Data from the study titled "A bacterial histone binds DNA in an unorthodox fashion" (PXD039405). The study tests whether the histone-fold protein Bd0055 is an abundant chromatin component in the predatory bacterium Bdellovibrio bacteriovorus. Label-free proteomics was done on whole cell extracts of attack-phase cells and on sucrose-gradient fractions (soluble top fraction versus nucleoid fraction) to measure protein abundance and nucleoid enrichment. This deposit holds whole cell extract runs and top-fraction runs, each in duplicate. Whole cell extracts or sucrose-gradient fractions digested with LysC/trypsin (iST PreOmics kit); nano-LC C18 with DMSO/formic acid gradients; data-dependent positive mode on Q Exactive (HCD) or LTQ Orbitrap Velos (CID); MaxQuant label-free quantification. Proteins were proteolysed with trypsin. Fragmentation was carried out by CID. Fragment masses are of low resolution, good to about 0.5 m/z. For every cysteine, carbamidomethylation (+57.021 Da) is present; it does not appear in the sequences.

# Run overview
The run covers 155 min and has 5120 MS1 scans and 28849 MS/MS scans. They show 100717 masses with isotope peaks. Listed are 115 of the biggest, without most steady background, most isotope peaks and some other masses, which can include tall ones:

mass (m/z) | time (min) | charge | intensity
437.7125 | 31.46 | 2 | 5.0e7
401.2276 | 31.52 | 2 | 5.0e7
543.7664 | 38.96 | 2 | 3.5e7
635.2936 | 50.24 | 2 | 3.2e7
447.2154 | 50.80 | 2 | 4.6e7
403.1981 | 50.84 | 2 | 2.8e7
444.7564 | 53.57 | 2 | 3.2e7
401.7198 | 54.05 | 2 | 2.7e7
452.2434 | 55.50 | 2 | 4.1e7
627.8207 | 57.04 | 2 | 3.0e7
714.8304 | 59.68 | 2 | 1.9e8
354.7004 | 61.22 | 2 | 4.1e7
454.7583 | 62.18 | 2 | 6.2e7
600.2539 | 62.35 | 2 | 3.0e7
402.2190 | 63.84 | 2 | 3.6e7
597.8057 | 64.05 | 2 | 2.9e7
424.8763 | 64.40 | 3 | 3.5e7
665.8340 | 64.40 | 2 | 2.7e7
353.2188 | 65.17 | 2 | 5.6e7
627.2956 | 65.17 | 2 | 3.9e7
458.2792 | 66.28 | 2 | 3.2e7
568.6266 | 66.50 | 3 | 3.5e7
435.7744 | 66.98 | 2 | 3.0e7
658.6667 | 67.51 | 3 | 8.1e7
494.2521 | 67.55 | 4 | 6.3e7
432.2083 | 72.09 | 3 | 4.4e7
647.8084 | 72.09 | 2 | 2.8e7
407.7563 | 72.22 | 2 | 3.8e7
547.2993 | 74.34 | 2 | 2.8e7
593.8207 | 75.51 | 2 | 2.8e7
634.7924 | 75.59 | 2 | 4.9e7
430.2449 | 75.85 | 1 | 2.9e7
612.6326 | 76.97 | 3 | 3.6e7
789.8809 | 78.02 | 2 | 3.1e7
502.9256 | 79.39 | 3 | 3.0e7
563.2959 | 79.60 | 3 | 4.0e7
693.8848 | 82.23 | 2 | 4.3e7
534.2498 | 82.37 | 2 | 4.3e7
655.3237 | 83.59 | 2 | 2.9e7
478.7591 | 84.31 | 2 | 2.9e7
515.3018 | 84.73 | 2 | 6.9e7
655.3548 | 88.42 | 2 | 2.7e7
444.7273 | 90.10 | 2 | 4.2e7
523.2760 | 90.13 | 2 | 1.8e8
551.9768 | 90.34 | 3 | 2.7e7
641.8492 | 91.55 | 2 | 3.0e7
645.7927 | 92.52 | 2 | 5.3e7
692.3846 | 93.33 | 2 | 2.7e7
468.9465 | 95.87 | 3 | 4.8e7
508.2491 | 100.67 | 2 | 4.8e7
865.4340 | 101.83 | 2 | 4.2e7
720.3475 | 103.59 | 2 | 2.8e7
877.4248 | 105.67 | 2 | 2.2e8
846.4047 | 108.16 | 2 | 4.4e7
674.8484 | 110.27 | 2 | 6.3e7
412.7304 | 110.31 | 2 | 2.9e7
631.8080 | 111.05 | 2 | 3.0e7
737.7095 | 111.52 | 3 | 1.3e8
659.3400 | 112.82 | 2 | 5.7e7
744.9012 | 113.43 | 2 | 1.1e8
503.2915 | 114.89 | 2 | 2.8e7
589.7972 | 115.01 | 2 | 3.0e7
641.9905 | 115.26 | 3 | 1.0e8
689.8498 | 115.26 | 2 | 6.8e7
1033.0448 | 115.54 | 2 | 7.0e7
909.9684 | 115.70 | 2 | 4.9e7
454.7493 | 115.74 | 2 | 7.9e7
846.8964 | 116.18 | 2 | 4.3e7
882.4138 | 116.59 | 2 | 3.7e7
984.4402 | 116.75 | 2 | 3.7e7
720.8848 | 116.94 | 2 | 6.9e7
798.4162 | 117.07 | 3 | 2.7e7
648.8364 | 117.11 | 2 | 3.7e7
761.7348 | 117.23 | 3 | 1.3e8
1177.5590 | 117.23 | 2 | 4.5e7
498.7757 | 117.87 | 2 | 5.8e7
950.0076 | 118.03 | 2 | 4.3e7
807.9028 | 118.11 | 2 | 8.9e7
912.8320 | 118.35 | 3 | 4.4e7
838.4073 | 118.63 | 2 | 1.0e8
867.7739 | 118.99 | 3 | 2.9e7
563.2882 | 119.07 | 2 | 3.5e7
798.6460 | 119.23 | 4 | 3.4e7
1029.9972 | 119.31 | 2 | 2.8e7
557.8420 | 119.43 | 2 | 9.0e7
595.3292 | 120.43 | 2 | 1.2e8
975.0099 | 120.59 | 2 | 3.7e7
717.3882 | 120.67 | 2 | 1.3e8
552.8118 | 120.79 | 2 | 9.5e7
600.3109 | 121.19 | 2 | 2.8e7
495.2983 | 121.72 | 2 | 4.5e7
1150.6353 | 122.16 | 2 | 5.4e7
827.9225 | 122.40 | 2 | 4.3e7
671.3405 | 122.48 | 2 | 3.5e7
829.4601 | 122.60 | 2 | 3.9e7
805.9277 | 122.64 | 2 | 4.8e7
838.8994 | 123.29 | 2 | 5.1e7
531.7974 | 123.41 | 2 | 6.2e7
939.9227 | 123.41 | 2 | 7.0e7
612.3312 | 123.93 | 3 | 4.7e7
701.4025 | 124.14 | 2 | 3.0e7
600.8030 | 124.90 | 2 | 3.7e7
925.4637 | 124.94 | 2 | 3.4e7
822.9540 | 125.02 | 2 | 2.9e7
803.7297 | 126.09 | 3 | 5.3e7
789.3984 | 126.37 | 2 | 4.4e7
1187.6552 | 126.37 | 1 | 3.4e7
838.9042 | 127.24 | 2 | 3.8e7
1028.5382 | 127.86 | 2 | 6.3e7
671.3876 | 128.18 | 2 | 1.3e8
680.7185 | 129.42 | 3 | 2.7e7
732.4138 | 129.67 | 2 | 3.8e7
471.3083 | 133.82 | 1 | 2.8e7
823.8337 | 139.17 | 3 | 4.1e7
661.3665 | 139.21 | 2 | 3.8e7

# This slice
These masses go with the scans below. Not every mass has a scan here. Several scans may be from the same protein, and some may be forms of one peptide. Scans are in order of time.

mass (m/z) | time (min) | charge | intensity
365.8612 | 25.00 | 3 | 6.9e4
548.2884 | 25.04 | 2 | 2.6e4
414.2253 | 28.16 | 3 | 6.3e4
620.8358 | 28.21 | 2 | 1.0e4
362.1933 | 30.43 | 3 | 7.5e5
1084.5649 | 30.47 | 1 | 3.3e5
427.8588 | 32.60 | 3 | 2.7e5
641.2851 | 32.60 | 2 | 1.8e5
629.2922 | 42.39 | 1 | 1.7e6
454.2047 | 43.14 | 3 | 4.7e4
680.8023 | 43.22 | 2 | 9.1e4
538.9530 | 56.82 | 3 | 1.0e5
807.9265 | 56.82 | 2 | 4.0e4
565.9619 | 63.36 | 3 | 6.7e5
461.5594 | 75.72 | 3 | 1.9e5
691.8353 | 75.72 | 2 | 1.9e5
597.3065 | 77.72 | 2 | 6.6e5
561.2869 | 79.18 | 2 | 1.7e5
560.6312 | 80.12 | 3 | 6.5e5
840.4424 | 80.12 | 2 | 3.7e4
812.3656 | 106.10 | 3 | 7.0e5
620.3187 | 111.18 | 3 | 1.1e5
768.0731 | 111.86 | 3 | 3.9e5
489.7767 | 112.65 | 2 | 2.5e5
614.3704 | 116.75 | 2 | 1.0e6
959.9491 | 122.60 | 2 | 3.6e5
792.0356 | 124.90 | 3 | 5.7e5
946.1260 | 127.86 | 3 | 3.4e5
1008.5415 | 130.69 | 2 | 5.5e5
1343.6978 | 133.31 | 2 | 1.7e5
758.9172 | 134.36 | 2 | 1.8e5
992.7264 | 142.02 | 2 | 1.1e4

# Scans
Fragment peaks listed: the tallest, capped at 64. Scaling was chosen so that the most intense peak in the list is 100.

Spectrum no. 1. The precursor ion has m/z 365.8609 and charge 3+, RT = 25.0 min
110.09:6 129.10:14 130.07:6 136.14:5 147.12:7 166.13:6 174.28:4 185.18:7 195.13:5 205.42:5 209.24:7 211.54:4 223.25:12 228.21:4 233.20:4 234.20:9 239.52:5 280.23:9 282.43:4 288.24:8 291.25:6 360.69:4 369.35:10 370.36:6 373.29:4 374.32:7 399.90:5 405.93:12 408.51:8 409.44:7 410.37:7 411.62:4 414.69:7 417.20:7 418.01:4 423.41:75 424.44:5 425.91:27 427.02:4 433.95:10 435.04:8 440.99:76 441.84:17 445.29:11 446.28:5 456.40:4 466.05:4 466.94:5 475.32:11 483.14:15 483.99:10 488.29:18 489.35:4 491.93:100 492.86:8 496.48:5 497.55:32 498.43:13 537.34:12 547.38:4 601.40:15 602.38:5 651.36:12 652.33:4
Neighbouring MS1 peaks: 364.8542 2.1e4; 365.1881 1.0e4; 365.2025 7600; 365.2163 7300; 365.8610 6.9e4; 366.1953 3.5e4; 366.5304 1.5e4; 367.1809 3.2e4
Annotated peaks: 147.12 [y1 +K], 374.32 [y3 +QV], 537.34 [y4 +Y], 651.36 [y5 +N], 423.41 [y7(2+) +GH], 491.93 [y8(2+) +H], 445.29 [b4], 425.91 [b7(2+) +NYQ], 475.32 [b8(2+) +V], 129.10 [y1-H2O], 223.25 [b4(2+) or a2], 280.23 [b5(2+) or a3], 110.09 [H immonium], 136.14 [Y immonium], 652.33 [y5 13C]
ID: LHGHNYQVK [very strong, 99%]
Protein: 6-carboxy-5,6,7,8-tetrahydropterin synthase (Bd1864, Q6MLZ0)

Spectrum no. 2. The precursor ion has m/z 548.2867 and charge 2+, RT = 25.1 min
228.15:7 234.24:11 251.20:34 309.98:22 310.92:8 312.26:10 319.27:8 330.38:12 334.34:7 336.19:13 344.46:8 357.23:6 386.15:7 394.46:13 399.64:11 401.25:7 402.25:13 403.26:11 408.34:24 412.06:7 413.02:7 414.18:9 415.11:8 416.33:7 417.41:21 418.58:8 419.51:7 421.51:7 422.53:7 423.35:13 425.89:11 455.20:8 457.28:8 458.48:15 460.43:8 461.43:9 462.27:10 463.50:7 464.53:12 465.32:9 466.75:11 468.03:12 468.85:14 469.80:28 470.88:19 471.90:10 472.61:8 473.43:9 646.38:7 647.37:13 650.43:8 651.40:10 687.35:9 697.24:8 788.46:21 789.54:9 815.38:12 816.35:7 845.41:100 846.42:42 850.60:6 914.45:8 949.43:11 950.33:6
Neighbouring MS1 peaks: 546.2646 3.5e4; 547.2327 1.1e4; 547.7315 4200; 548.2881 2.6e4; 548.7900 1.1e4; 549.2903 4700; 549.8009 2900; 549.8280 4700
Annotated peaks: 651.40 [y5], 788.46 [y6 +H], 845.41 [y7 +G], 423.35 [y7(2+)], 251.20 [b2 +LH], 850.60 [b7], 949.43 [b8 +V], 228.15 [y2-H2O], 357.23 [y3-NH3], 789.54 [y6 13C], 846.42 [y7 13C], 950.33 [b8 13C]
ID: LHGHNYQVK [strong, 95%]
Protein: 6-carboxy-5,6,7,8-tetrahydropterin synthase (Bd1864, Q6MLZ0)

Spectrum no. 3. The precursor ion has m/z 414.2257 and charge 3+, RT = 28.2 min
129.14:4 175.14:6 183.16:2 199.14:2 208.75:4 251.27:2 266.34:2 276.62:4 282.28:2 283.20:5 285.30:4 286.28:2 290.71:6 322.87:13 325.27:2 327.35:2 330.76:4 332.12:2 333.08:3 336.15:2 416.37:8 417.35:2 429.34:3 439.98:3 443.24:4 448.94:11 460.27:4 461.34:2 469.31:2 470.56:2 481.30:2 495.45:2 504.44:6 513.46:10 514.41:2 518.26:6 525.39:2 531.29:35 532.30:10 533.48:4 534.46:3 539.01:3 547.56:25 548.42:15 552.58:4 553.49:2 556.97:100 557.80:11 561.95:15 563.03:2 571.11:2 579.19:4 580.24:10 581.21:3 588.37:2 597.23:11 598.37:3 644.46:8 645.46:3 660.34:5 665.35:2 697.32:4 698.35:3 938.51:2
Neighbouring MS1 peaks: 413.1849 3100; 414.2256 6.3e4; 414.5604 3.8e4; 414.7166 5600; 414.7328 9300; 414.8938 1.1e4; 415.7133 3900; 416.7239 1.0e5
Annotated peaks: 175.14 [y1 +R], 416.37 [y3 +LK], 531.29 [y4 +D], 644.46 [y5 +I], 322.87 [y5(2+)], 448.94 [y7(2+) +DH], 513.46 [y8(2+) +E], 556.97 [y9(2+) +S], 460.27 [b4], 597.23 [b5 +H], 938.51 [b8 +IDL], 443.24 [b4-NH3], 580.24 [b5-NH3], 417.35 [y3 13C], 532.30 [y4 13C], 581.21 [b5-NH3 13C], 598.37 [b5 13C], 645.46 [y5 13C]
ID: KSEDHIDLKR [very strong, 99%]
Protein: Lon protease 2 (lon2, Q6MGP8)

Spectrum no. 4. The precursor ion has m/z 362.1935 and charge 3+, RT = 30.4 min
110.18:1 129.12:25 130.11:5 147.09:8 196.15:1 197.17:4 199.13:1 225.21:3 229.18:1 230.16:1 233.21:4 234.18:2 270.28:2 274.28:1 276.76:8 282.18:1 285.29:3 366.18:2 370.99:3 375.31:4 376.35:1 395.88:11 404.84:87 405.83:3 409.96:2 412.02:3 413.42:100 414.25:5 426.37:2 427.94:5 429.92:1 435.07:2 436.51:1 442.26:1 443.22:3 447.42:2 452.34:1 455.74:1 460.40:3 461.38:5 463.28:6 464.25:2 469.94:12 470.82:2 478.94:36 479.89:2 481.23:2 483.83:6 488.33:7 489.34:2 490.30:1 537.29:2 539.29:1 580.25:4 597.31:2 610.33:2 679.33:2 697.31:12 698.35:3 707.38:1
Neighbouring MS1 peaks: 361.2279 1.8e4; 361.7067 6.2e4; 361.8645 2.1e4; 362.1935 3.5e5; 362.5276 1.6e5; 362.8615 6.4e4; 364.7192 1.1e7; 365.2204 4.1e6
Against scan 3, this peptide measures about 156.10 Da lighter. The peaks in common include scan 3's b4 and b5. Moved by the same mass, divided by the ion's charge: that scan's y4 to 375.31 (y3 here), y5 to 488.33 (y4 here), y7(2+) to 370.99 (y6(2+) here), y9(2+) to 478.94 (y8(2+) here).
Annotated peaks: 147.09 [y1 +K], 375.31 [y3 +DL], 488.33 [y4 +I], 370.99 [y6(2+) +DH], 478.94 [y8(2+) +SE], 460.40 [b4], 597.31 [b5 +H], 413.42 [b7(2+) +ID], 129.12 [y1-H2O], 469.94 [b8(2+) or y8-H2O(2+)], 376.35 [y3 13C], 489.34 [y4 13C]
ID: KSEDHIDLK [very strong, 99%]
Protein: Lon protease 2 (lon2, Q6MGP8)

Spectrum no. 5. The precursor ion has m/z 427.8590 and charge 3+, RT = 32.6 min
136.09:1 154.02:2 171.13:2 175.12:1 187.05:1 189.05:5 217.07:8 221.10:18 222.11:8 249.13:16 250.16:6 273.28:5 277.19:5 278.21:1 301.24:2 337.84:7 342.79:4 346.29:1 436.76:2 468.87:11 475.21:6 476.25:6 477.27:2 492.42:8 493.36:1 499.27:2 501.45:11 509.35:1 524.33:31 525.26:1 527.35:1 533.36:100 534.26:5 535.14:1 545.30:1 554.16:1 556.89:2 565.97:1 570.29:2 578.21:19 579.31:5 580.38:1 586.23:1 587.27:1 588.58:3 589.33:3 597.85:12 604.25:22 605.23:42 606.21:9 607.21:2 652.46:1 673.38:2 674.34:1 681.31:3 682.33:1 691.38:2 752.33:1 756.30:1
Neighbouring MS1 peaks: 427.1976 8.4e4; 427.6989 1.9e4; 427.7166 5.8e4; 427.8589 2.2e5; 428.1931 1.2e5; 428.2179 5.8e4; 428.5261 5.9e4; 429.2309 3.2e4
Annotated peaks: 273.28 [y4(2+)], 337.84 [y5(2+) +E], 468.87 [y7(2+) +M[Oxidation]D], 533.36 [y8(2+) +E], 597.85 [y9(2+) +E], 217.07 [b2 +SE], 524.33 [y8-H2O(2+)], 475.21 [b4-H2O], 189.05 [a2]
ID: SEEM[Oxidation]DELREK [very strong, 99%]
Protein: Lon protease 2 (lon2, Q6MGP8)

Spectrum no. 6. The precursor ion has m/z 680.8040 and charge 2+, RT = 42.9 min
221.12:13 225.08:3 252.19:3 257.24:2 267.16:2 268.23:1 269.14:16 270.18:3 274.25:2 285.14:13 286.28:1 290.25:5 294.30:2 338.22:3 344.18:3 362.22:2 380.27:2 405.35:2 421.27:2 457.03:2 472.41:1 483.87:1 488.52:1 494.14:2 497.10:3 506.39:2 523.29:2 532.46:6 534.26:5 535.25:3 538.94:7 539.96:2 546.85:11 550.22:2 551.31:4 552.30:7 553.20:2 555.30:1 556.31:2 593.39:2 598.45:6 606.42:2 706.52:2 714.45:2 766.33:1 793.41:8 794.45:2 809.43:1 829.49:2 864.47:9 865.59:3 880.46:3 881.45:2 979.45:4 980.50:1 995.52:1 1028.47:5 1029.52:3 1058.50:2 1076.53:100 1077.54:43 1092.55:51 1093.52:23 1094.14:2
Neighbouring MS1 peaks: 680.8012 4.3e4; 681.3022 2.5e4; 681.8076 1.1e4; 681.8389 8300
Annotated peaks: 274.25 [y2 +VR], 706.52 [y6], 793.41 [y7 +S], 864.47 [y8 +A], 979.45 [y9 +D], 1076.53 [y10 +P], 538.94 [y10(2+)], 285.14 [b2 +M[Oxidation]H], 497.10 [b4 +PD], 1058.50 [y10-H2O], 267.16 [b2-H2O], 794.45 [y7 13C], 865.59 [y8 13C], 980.50 [y9 13C], 1077.54 [y10 13C]
ID: M[Oxidation]HPDASEATMVR [very strong, 98%]
Protein: Lon protease 2 (lon2, Q6MGP8)

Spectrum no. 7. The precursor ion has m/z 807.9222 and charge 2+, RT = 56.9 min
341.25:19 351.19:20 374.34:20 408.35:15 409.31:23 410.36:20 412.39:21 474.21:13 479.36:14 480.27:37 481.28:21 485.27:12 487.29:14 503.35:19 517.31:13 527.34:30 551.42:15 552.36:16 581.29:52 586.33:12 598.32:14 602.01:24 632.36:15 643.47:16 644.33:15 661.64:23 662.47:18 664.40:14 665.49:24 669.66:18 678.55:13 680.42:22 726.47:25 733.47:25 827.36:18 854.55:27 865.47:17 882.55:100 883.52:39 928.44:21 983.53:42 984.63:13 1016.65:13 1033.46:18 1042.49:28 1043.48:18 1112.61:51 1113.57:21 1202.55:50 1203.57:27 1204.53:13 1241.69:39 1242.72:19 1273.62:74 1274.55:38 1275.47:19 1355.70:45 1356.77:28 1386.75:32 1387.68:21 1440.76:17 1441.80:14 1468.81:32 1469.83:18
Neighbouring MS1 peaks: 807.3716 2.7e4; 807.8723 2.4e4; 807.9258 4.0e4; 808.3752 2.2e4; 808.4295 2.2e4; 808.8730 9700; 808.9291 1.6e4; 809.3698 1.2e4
Annotated peaks: 374.34 [y3 +NIK], 503.35 [y4 +E], 632.36 [y5 +E], 733.47 [y6 +T], 527.34 [b4], 598.32 [b5 +A], 882.55 [b8 +NGI], 983.53 [b9 +T], 1112.61 [b10 +E], 1241.69 [b11 +E], 1355.70 [b12 +N], 678.55 [b12(2+)], 1468.81 [b13 +I], 581.29 [b5-NH3], 865.47 [b8-NH3], 854.55 [a8], 1440.76 [y13-H2O or a13], 883.52 [b8 13C], 984.63 [b9 13C], 1113.57 [b10 13C], 1242.72 [b11 13C], 1356.77 [b12 13C], 1469.83 [b13 13C]
ID: RQIEANGITEENIK [very strong, 99%]
Protein: Lon protease 2 (lon2, Q6MGP8)

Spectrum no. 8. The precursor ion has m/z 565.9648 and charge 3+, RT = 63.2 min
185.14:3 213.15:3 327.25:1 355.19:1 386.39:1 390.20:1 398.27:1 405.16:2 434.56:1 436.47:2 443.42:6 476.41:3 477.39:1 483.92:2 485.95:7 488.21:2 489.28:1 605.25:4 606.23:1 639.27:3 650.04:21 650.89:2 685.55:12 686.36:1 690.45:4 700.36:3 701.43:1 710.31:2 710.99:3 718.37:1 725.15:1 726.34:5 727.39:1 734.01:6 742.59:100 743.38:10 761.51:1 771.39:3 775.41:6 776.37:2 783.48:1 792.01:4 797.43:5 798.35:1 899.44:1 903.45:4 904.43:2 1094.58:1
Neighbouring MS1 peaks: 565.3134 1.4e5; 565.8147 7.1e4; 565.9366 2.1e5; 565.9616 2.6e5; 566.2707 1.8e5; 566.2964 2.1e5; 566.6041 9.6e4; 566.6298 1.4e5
Annotated peaks: 650.04 [y12(2+)], 685.55 [y13(2+) +A], 742.59 [y14(2+) +N], 792.01 [y15(2+) +V], 213.15 [b2 +LV], 775.41 [b15(2+)], 185.14 [a2]
ID: LVNAGM[Oxidation]PTHVEAEALK [strong, 90%]
Protein: Lon protease 2 (lon2, Q6MGP8)

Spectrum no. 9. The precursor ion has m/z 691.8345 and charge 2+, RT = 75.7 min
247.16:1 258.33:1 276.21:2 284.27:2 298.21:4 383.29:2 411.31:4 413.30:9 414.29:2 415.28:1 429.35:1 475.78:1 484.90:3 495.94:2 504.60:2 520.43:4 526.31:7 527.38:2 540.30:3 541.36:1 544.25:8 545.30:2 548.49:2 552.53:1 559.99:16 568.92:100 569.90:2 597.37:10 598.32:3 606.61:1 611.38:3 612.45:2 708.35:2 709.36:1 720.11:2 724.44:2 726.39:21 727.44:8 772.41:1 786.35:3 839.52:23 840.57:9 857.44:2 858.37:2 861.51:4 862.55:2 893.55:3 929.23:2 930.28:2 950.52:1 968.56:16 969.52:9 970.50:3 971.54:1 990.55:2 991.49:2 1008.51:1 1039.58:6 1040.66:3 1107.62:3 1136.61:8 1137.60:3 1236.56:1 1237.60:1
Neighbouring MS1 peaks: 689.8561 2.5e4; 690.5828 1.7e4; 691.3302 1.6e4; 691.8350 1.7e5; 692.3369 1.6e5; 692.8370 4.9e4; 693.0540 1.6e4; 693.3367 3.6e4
Annotated peaks: 276.21 [y2 +EK], 413.30 [y3 +H], 597.37 [y5 +AL], 726.39 [y6 +E], 839.52 [y7 +I], 968.56 [y8 +E], 484.90 [y8(2+)], 1039.58 [y9 +A], 520.43 [y9(2+)], 1136.61 [y10 +P], 568.92 [y10(2+)], 544.25 [b5], 786.35 [b7 +IE], 857.44 [b8 +A], 970.50 [b9 +L], 1107.62 [b10 +H], 1236.56 [b11 +E], 411.31 [y7-H2O(2+)], 559.99 [y10-H2O(2+)], 414.29 [y3 13C], 545.30 [b5 13C], 598.32 [y5 13C], 727.44 [y6 13C], 840.57 [y7 13C], 969.52 [y8 13C], 971.54 [b9 13C], 1040.66 [y9 13C], 1137.60 [y10 13C]
ID: MDPAEIEALHEK [very strong, 99%]
Protein: TPR-domain containing protein (Bd0847, Q6MPK5)

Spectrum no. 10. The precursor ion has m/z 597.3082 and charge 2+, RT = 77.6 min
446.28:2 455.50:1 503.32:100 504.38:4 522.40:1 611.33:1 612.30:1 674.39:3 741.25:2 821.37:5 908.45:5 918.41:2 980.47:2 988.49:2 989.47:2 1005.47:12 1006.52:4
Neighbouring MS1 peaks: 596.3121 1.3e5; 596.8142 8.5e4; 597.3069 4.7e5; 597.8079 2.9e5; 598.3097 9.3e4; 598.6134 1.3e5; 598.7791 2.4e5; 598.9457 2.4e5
Annotated peaks: 446.28 [y4], 674.39 [y6 +EV], 821.37 [y7 +F], 908.45 [y8 +S], 1005.47 [y9 +P], 503.32 [y9(2+)], 918.41 [b9], 988.49 [y9-NH3], 989.47 [y9-NH3 13C], 1006.52 [y9 13C]
ID: TSPSFEVAVEK [very strong, 99%]
Protein: Lon protease 2 (lon2, Q6MGP8)

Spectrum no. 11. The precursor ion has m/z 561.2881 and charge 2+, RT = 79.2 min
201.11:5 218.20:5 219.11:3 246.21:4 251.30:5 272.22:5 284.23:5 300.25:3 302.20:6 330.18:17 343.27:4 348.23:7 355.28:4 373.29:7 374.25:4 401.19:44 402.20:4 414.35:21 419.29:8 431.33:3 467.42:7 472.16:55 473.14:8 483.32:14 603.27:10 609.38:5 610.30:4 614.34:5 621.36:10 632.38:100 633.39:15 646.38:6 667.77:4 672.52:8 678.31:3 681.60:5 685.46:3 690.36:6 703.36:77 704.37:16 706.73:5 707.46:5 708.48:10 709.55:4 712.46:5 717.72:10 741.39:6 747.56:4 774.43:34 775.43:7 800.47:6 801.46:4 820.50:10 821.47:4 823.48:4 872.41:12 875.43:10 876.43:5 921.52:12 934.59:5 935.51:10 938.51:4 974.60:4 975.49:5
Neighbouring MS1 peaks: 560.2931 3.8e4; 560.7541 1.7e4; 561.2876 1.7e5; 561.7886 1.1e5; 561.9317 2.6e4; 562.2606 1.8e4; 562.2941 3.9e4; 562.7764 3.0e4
Annotated peaks: 218.20 [y2 +AK], 414.35 [y4 +PV], 632.38 [y6 +MS], 703.36 [y7 +A], 774.43 [y8 +A], 921.52 [y9 +F], 201.11 [b2 +EA], 348.23 [b3 +F], 419.29 [b4 +A], 621.36 [b6 +AM], 708.48 [b7 +S], 975.49 [b10 +PVA], 300.25 [y3-NH3], 483.32 [y5-H2O], 614.34 [y6-H2O], 685.46 [y7-H2O], 974.60 [y10-H2O], 330.18 [b3-H2O], 401.19 [b4-H2O], 603.27 [b6-H2O], 690.36 [b7-H2O], 402.20 [b4-H2O 13C], 633.39 [y6 13C], 704.37 [y7 13C], 709.55 [b7 13C], 775.43 [y8 13C]
ID: EAFAAMSPVAK [very strong, 99%]
Protein: TPR-domain containing protein (Bd0847, Q6MPK5)

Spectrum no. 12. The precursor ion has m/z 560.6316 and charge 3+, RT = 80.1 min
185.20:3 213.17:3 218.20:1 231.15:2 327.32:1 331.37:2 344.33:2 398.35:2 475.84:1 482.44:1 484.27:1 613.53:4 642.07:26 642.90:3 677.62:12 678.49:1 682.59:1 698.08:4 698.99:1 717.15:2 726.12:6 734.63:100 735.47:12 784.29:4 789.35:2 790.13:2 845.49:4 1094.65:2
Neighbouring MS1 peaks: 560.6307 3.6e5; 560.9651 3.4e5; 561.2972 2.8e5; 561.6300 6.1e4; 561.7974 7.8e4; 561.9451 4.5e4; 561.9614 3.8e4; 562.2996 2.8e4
Compared with scan 8, this peptide measures about 16.00 Da lighter. The peaks in common include scan 8's b2. Moved by the same mass, divided by the ion's charge: that scan's y12(2+) to 642.07, y13(2+) to 677.62, y14(2+) to 734.63.
Annotated peaks: 1094.65 [y10], 613.53 [y11(2+) +M], 642.07 [y12(2+) +G], 677.62 [y13(2+) +A], 734.63 [y14(2+) +N], 213.17 [b2 +LV], 185.20 [a2]
ID: LVNAGMPTHVEAEALK [strong, 90%]
Protein: Lon protease 2 (lon2, Q6MGP8)

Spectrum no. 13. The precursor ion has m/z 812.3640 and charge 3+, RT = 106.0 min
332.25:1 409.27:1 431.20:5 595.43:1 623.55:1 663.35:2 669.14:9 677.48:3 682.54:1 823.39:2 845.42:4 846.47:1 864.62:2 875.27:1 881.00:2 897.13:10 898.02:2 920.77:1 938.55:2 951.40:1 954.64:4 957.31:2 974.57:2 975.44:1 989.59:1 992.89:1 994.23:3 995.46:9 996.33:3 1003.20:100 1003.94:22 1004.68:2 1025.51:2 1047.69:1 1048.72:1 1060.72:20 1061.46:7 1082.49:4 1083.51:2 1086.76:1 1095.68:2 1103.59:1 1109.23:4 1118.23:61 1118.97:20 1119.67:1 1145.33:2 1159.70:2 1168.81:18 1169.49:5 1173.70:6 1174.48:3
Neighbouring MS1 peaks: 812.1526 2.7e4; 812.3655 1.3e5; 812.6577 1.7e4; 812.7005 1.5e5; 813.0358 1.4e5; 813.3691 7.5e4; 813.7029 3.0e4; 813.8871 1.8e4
Annotated peaks: 938.55 [y7], 1082.49 [y9 +GS], 897.13 [y15(2+)], 954.64 [y16(2+) +D], 1003.20 [y17(2+) +P], 669.14 [y17(3+)], 1060.72 [y18(2+) +D], 1118.23 [y19(2+) +D], 1168.81 [y20(2+) +T], 431.20 [b4], 677.48 [b12(2+)], 1095.68 [b19(2+)], 1159.70 [y20-H2O(2+)], 1083.51 [y9 13C]
ID: VTDDPDYNRGGYGSDDLWYVK [very strong, 99%]
Protein: Lipoprotein (Bd2427, Q6MKG6)

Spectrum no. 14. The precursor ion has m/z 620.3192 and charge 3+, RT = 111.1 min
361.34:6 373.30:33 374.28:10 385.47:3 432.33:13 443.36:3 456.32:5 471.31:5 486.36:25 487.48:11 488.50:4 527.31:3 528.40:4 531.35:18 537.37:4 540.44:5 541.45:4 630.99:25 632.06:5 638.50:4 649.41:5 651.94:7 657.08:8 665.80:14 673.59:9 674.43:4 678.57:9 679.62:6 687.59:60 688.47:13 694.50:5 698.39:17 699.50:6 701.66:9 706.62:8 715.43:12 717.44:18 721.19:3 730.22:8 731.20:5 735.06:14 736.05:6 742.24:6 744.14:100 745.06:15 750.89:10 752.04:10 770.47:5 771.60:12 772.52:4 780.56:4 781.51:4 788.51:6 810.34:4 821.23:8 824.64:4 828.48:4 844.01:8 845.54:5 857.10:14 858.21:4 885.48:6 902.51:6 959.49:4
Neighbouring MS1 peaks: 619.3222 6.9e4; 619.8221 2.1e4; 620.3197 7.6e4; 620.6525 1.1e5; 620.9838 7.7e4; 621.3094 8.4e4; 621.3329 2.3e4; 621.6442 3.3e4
Annotated peaks: 373.30 [y3 +PEK], 486.36 [y4 +L], 698.39 [y6 +VL], 845.54 [y7 +M[Oxidation]], 638.50 [y10(2+) +WDE], 456.32 [b4], 770.47 [b6 +QW], 885.48 [b7 +D], 443.36 [b7(2+)], 630.99 [b10(2+) +EM[Oxidation]V], 687.59 [b11(2+) +L], 744.14 [b12(2+) +L], 857.10 [b14(2+) +PE], 678.57 [b11-H2O(2+)], 735.06 [b12-H2O(2+)], 374.28 [y3 13C], 487.48 [y4 13C], 699.50 [y6 13C]
ID: ARLDQWDEM[Oxidation]VLLPEK [very strong, 99%]
Protein: 6-carboxy-5,6,7,8-tetrahydropterin synthase (Bd1864, Q6MLZ0)

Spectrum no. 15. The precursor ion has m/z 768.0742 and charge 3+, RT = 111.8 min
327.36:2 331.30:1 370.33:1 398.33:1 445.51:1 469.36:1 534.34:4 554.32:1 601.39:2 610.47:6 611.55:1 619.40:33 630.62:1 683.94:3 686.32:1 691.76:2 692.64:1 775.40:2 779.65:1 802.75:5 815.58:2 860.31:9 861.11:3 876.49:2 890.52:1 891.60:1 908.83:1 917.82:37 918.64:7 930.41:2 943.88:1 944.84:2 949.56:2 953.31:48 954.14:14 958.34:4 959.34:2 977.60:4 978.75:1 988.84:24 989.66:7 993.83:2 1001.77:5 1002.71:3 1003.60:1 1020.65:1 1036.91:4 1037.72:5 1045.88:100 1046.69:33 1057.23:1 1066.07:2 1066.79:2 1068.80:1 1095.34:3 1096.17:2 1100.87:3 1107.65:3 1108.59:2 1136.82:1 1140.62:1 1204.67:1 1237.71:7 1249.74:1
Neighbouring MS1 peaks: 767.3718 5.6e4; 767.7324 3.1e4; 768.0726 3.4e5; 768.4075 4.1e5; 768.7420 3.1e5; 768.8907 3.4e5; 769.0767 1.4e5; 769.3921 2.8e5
Annotated peaks: 988.84 [y17(2+)], 1045.88 [y18(2+) +N], 953.31 [b9], 954.14 [b9 13C]
ID: LVNEILAAELEVM[Oxidation]QTQSKNR [very weak, 35%] or other [moderate, 65%]
Protein: Lon protease 2 (lon2, Q6MGP8), if the peptide is right

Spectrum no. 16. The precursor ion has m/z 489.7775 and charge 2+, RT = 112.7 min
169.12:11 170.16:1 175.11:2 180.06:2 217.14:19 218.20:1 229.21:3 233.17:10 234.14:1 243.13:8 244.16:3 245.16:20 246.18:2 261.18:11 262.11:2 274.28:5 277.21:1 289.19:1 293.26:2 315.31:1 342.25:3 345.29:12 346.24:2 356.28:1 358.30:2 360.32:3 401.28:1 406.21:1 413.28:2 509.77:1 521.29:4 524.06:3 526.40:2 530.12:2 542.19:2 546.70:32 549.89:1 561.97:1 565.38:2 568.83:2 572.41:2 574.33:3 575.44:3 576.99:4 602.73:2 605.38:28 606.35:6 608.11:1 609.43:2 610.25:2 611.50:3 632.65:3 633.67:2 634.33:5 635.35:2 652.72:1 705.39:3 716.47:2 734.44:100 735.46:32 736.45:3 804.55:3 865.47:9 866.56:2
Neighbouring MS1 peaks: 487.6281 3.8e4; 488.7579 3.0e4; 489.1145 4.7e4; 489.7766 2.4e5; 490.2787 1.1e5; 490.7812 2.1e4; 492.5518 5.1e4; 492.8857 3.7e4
Annotated peaks: 175.11 [y1 +R], 274.28 [y2 +V], 345.29 [y3 +A], 605.38 [y5 +FL], 734.44 [y6 +E], 865.47 [y7 +M], 245.16 [b2 +IM], 521.29 [b4 +EF], 634.33 [b5 +L], 705.39 [b6 +A], 804.55 [b7 +V], 716.47 [y6-H2O], 217.14 [a2], 635.35 [b5 13C], 735.46 [y6 13C], 866.56 [y7 13C]
ID: IMEFLAVR [very strong, 99%]
Protein: Lon protease 2 (lon2, Q6MGP8)

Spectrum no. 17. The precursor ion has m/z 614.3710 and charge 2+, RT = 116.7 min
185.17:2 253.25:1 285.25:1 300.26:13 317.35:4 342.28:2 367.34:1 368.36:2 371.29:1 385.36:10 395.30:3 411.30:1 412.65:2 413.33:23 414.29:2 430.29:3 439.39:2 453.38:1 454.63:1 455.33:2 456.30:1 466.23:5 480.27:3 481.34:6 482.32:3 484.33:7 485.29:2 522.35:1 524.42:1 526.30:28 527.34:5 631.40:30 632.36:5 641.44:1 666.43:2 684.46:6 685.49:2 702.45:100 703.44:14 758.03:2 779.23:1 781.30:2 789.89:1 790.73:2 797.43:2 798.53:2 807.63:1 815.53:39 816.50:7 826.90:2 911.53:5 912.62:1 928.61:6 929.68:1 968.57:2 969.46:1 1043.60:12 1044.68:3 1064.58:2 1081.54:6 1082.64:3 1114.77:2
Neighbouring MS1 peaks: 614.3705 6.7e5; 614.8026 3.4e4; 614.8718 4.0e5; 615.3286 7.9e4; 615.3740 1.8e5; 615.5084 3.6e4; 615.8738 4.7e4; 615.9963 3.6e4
Annotated peaks: 317.35 [y3 +GIK], 430.29 [y4 +L], 631.40 [y6 +SN], 702.45 [y7 +A], 815.53 [y8 +I], 928.61 [y9 +L], 1043.60 [y10 +D], 1114.77 [y11 +A], 526.30 [b5], 911.53 [b9], 968.57 [b10 +G], 1081.54 [b11 +I], 395.30 [b4-H2O], 385.36 [a4], 300.26 [b3 or y3-NH3], 413.33 [b4 or y4-NH3], 632.36 [y6 13C], 703.44 [y7 13C], 816.50 [y8 13C], 912.62 [b9 13C], 929.68 [y9 13C], 969.46 [b10 13C], 1044.68 [y10 13C], 1082.64 [b11 13C]
ID: IADLIASNLGIK [very strong, 99%]
Protein: Lon protease 2 (lon2, Q6MGP8)

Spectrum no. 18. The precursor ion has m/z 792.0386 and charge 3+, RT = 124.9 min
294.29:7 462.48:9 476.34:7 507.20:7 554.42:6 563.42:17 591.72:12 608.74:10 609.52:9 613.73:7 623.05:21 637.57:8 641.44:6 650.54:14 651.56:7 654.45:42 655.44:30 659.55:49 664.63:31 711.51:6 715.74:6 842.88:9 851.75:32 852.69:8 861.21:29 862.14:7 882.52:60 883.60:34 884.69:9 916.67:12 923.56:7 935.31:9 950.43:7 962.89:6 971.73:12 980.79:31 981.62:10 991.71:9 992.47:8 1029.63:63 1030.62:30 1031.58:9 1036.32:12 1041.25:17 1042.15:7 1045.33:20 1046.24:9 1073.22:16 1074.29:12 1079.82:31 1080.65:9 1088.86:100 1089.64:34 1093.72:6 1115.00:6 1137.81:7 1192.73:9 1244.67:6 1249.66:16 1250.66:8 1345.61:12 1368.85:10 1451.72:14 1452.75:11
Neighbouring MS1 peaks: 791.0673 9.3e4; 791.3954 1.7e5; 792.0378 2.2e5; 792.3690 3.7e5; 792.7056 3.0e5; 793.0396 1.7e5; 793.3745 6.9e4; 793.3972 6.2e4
Annotated peaks: 294.29 [y2 +FK], 507.20 [y4 +NV], 654.45 [y5 +F], 882.52 [y7 +LD], 1029.63 [y8 +F], 1192.73 [y9 +Y], 1249.66 [y10 +G], 1451.72 [y12 +SD], 851.75 [y14(2+) +LH], 980.79 [y16(2+) +EE], 1045.33 [y17(2+) +E], 1088.86 [y18(2+) +S], 923.56 [b8], 462.48 [b8(2+)], 563.42 [b10(2+) +SD], 591.72 [b11(2+) +G], 1345.61 [b12 +Y], 861.21 [b15(2+) +FLD], 991.71 [b17(2+) +FN], 1041.25 [b18(2+) +V], 971.73 [y16-H2O(2+)], 554.42 [b10-H2O(2+)], 883.60 [y7 13C], 1030.62 [y8 13C], 1250.66 [y10 13C], 1452.75 [y12 13C]
ID: TPSEEELHSDGYFLDFNVFK [strong, 90%] or TPSEEELHSDGYFIDFNVFK [very weak, 10%]
Leucine and isoleucine cannot be told apart here.
Protein: 6-carboxy-5,6,7,8-tetrahydropterin synthase (Bd1864, Q6MLZ0)

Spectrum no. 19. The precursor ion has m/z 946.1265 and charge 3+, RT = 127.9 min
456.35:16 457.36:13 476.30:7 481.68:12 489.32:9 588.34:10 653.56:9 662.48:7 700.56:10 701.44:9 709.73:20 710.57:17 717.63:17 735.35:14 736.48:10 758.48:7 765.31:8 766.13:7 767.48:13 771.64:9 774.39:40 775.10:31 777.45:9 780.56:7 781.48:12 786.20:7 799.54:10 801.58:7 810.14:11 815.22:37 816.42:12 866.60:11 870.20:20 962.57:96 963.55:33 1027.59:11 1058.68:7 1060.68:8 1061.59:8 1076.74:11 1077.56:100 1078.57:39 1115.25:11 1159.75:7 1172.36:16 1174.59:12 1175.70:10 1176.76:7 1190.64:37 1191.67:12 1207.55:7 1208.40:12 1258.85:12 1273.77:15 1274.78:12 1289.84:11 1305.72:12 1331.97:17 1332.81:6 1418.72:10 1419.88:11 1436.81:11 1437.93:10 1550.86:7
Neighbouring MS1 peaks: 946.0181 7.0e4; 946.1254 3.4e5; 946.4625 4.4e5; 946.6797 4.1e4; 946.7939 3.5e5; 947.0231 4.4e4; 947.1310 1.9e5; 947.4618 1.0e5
Annotated peaks: 736.48 [y6], 962.57 [y8 +PE], 1077.56 [y9 +D], 1190.64 [y10 +L], 1289.84 [y11 +V], 1174.59 [b12], 1305.72 [b13 +M], 653.56 [b13(2+)], 774.39 [b15(2+) +LE], 1115.25 [b21(2+)], 1172.36 [b22(2+) +N], 1207.55 [b23(2+) +A], 1331.97 [b25(2+) +TF], 476.30 [y4-H2O], 765.31 [b15-H2O(2+)], 815.22 [b16-H2O(2+)], 1418.72 [y12 or b14], 963.55 [y8 13C], 1078.57 [y9 13C], 1175.70 [b12 13C], 1191.67 [y10 13C]
ID: LGSDFRGDPSAAMLEVLDPEQNATFR [strong, 90%]
Protein: Lon protease 2 (lon2, Q6MGP8)

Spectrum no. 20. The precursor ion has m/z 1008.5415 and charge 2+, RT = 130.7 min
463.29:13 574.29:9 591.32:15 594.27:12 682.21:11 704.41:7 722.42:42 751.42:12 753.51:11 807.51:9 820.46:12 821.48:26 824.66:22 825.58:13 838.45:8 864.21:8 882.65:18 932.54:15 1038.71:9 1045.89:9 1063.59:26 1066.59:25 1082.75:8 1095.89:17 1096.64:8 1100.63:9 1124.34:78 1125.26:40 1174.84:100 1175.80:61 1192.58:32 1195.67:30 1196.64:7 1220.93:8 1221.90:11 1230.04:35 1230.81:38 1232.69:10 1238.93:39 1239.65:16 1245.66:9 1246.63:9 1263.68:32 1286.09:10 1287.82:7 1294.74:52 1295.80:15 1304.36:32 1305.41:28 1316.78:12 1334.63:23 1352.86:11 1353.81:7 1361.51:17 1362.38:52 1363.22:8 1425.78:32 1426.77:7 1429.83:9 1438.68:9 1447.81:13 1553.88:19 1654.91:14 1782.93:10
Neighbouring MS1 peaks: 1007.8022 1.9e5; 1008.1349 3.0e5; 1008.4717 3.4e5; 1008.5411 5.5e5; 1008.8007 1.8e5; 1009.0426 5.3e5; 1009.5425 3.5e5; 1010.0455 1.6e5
Annotated peaks: 463.29 [y4], 591.32 [y5 +Q], 722.42 [y6 +M], 821.48 [y7 +V], 1063.59 [y9 +LE], 1192.58 [y10 +E], 1263.68 [y11 +A], 1334.63 [y12 +A], 1447.81 [y13 +L], 753.51 [b7], 824.66 [b8 +A], 1066.59 [b10 +EL], 1195.67 [b11 +E], 1294.74 [b12 +V], 1425.78 [b13 +M], 1553.88 [b14 +Q], 1654.91 [b15 +T], 1782.93 [b16 +Q], 574.29 [y5-NH3], 704.41 [y6-H2O], 932.54 [y8-H2O], 1245.66 [y11-H2O], 1246.63 [y11-NH3], 1316.78 [y12-H2O], 1429.83 [y13-H2O], 807.51 [b8-NH3], 825.58 [b8 13C], 1196.64 [b11 13C], 1295.80 [b12 13C], 1426.77 [b13 13C]
ID: LVNEILAAELEVMQTQSK [very strong, 99%]
Protein: Lon protease 2 (lon2, Q6MGP8)

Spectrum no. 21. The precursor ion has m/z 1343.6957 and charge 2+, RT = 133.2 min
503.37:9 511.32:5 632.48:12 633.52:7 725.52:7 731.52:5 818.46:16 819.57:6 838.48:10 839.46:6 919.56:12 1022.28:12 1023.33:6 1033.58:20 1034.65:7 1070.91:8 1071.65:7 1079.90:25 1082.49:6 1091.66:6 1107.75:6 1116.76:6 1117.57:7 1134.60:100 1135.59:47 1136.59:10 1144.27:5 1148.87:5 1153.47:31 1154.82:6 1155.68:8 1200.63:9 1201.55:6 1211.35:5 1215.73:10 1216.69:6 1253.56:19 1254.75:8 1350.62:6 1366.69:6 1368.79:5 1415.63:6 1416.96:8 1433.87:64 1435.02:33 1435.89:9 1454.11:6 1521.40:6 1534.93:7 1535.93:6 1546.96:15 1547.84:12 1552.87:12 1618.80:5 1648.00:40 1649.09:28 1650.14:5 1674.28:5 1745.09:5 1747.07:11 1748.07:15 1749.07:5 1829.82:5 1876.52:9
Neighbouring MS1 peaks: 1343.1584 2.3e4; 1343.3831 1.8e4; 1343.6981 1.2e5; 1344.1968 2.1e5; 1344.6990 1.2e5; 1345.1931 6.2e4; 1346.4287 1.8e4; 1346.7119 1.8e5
Annotated peaks: 503.37 [y4], 632.48 [y5 +E], 731.52 [y6 +V], 818.46 [y7 +S], 919.56 [y8 +T], 1033.58 [y9 +N], 1134.60 [y10 +T], 1433.87 [y13 +LSV], 1546.96 [y14 +L], 1648.00 [y15 +T], 1747.07 [y16 +V], 1079.90 [y20(2+)], 1153.47 [y21(2+) +F], 1253.56 [b11], 1366.69 [b12 +L], 1552.87 [b14 +SV], 1116.76 [y10-H2O], 1117.57 [y10-NH3], 1215.73 [y11-H2O], 1022.28 [y19-H2O(2+)], 1070.91 [y20-H2O(2+)], 1144.27 [y21-H2O(2+)], 511.32 [b4-H2O], 1534.93 [b14-H2O], 819.57 [y7 13C], 1034.65 [y9 13C], 1135.59 [y10 13C], 1254.75 [b11 13C], 1435.02 [y13 13C], 1547.84 [y14 13C], 1649.09 [y15 13C]
ID: FYAFPANEVTLLSVTNTSVEQLSR [very strong, 99%]
Protein: 6-carboxy-5,6,7,8-tetrahydropterin synthase (Bd1864, Q6MLZ0)

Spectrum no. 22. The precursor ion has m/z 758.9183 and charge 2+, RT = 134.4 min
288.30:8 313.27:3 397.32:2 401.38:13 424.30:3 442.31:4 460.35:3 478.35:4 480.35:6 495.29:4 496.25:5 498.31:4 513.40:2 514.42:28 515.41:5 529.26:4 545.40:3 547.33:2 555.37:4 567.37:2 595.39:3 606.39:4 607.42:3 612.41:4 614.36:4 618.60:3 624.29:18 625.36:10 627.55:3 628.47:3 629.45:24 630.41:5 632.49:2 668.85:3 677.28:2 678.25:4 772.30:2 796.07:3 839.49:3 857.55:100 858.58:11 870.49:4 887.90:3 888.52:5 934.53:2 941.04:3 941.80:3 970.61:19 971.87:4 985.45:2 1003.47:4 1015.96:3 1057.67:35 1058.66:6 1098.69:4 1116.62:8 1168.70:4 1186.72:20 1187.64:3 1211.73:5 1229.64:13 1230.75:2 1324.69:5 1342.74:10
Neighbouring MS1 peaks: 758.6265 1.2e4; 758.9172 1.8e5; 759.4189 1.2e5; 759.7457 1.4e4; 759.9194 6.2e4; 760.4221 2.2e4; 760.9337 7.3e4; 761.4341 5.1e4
Annotated peaks: 288.30 [y2 +IR], 401.38 [y3 +L], 514.42 [y4 +I], 629.45 [y5 +D], 857.55 [y7 +VE], 970.61 [y8 +I], 1057.67 [y9 +S], 1186.72 [y10 +E], 460.35 [b5], 547.33 [b6 +S], 888.52 [b9 +IVE], 1003.47 [b10 +D], 1116.62 [b11 +I], 1229.64 [b12 +L], 1342.74 [b13 +I], 612.41 [y5-NH3], 839.49 [y7-H2O], 1168.70 [y10-H2O], 313.27 [b4-H2O], 442.31 [b5-H2O], 529.26 [b6-H2O], 870.49 [b9-H2O], 985.45 [b10-H2O], 1211.73 [b12-H2O], 1324.69 [b13-H2O], 515.41 [y4 13C], 630.41 [y5 13C], 858.58 [y7 13C], 1058.66 [y9 13C], 1187.64 [y10 13C], 1230.75 [b12 13C]
ID: GSSVESIVEDILIR [very strong, 99%]
Protein: (2Fe-2S) ferredoxin domain-containing protein (Bd2920, Q6MJ63)

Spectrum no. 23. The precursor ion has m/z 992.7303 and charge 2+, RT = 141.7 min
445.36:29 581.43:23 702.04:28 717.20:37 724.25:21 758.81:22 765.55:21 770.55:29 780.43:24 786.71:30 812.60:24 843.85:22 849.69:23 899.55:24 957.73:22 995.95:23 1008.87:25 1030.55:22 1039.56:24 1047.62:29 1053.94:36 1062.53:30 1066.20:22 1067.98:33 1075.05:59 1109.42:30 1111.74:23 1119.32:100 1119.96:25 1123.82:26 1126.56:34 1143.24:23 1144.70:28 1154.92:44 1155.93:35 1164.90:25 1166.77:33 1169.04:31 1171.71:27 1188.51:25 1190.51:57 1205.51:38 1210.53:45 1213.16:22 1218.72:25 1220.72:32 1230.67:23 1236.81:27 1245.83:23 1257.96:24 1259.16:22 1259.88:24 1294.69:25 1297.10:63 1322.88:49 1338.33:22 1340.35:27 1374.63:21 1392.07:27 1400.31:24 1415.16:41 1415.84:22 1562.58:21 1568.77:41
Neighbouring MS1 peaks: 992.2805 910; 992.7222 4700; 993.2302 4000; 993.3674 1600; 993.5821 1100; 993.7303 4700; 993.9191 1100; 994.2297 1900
Annotated peaks: no assignments
ID: not identified

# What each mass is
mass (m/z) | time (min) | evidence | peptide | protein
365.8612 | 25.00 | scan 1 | LHGHNYQVK | 6-carboxy-5,6,7,8-tetrahydropterin synthase (Q6MLZ0)
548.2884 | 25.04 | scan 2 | LHGHNYQVK | 6-carboxy-5,6,7,8-tetrahydropterin synthase (Q6MLZ0)
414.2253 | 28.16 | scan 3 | KSEDHIDLKR | lon2
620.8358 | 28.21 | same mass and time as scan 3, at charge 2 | KSEDHIDLKR | lon2
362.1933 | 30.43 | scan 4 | KSEDHIDLK | lon2
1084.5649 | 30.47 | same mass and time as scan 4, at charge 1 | KSEDHIDLK | lon2
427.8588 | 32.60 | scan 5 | SEEM[Oxidation]DELREK | lon2
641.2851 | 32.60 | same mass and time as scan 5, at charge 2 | SEEM[Oxidation]DELREK | lon2
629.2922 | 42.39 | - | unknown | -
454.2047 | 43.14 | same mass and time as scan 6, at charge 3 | M[Oxidation]HPDASEATMVR | lon2
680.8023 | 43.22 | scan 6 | M[Oxidation]HPDASEATMVR | lon2
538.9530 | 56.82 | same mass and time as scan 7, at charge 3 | RQIEANGITEENIK | lon2
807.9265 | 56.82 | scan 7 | RQIEANGITEENIK | lon2
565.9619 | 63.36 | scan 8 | LVNAGM[Oxidation]PTHVEAEALK | lon2
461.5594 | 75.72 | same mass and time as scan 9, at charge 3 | MDPAEIEALHEK | TPR-domain containing protein (Q6MPK5)
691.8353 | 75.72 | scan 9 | MDPAEIEALHEK | TPR-domain containing protein (Q6MPK5)
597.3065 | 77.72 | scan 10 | TSPSFEVAVEK | lon2
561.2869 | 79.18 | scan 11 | EAFAAMSPVAK | TPR-domain containing protein (Q6MPK5)
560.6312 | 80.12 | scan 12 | LVNAGMPTHVEAEALK | lon2
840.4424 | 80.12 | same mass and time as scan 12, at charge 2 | LVNAGMPTHVEAEALK | lon2
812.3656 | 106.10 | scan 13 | VTDDPDYNRGGYGSDDLWYVK | Lipoprotein (Q6MKG6)
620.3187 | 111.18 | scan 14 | ARLDQWDEM[Oxidation]VLLPEK | 6-carboxy-5,6,7,8-tetrahydropterin synthase (Q6MLZ0)
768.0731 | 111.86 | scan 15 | LVNEILAAELEVM[Oxidation]QTQSKNR (only a guess) | lon2, if the peptide is right
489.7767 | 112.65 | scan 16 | IMEFLAVR | lon2
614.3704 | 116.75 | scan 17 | IADLIASNLGIK | lon2
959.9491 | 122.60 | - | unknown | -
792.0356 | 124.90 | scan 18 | TPSEEELHSDGYFLDFNVFK | 6-carboxy-5,6,7,8-tetrahydropterin synthase (Q6MLZ0)
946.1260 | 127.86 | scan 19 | LGSDFRGDPSAAMLEVLDPEQNATFR | lon2
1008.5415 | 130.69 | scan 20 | LVNEILAAELEVMQTQSK | lon2
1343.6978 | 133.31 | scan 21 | FYAFPANEVTLLSVTNTSVEQLSR | 6-carboxy-5,6,7,8-tetrahydropterin synthase (Q6MLZ0)
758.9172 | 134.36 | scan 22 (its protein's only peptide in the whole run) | GSSVESIVEDILIR | (2Fe-2S) ferredoxin domain-containing protein (Q6MJ63) (rests on one peptide)
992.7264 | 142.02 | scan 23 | unknown | -

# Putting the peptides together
- Scans 1, 2, 14, 18 and 21: 4 peptides of 6-carboxy-5,6,7,8-tetrahydropterin synthase (Bd1864, Q6MLZ0). These scans cover residues 26-34, 39-58, 63-77 and 98-121 of its 159 residues.
- Scans 3, 4, 5, 6, 7, 8, 10, 12, 16, 17, 19 and 20: 11 peptides of Lon protease 2 (lon2, Q6MGP8). These scans cover residues 109-119, 170-181, 200-217, 253-278, 286-297, 311-320, 339-346, 433-458 and 515-528 of its 801 residues. Scan 15 may belong here too.
- Scans 9 and 11: 2 peptides of TPR-domain containing protein (Bd0847, Q6MPK5). These scans cover residues 61-72 and 155-165 of its 187 residues.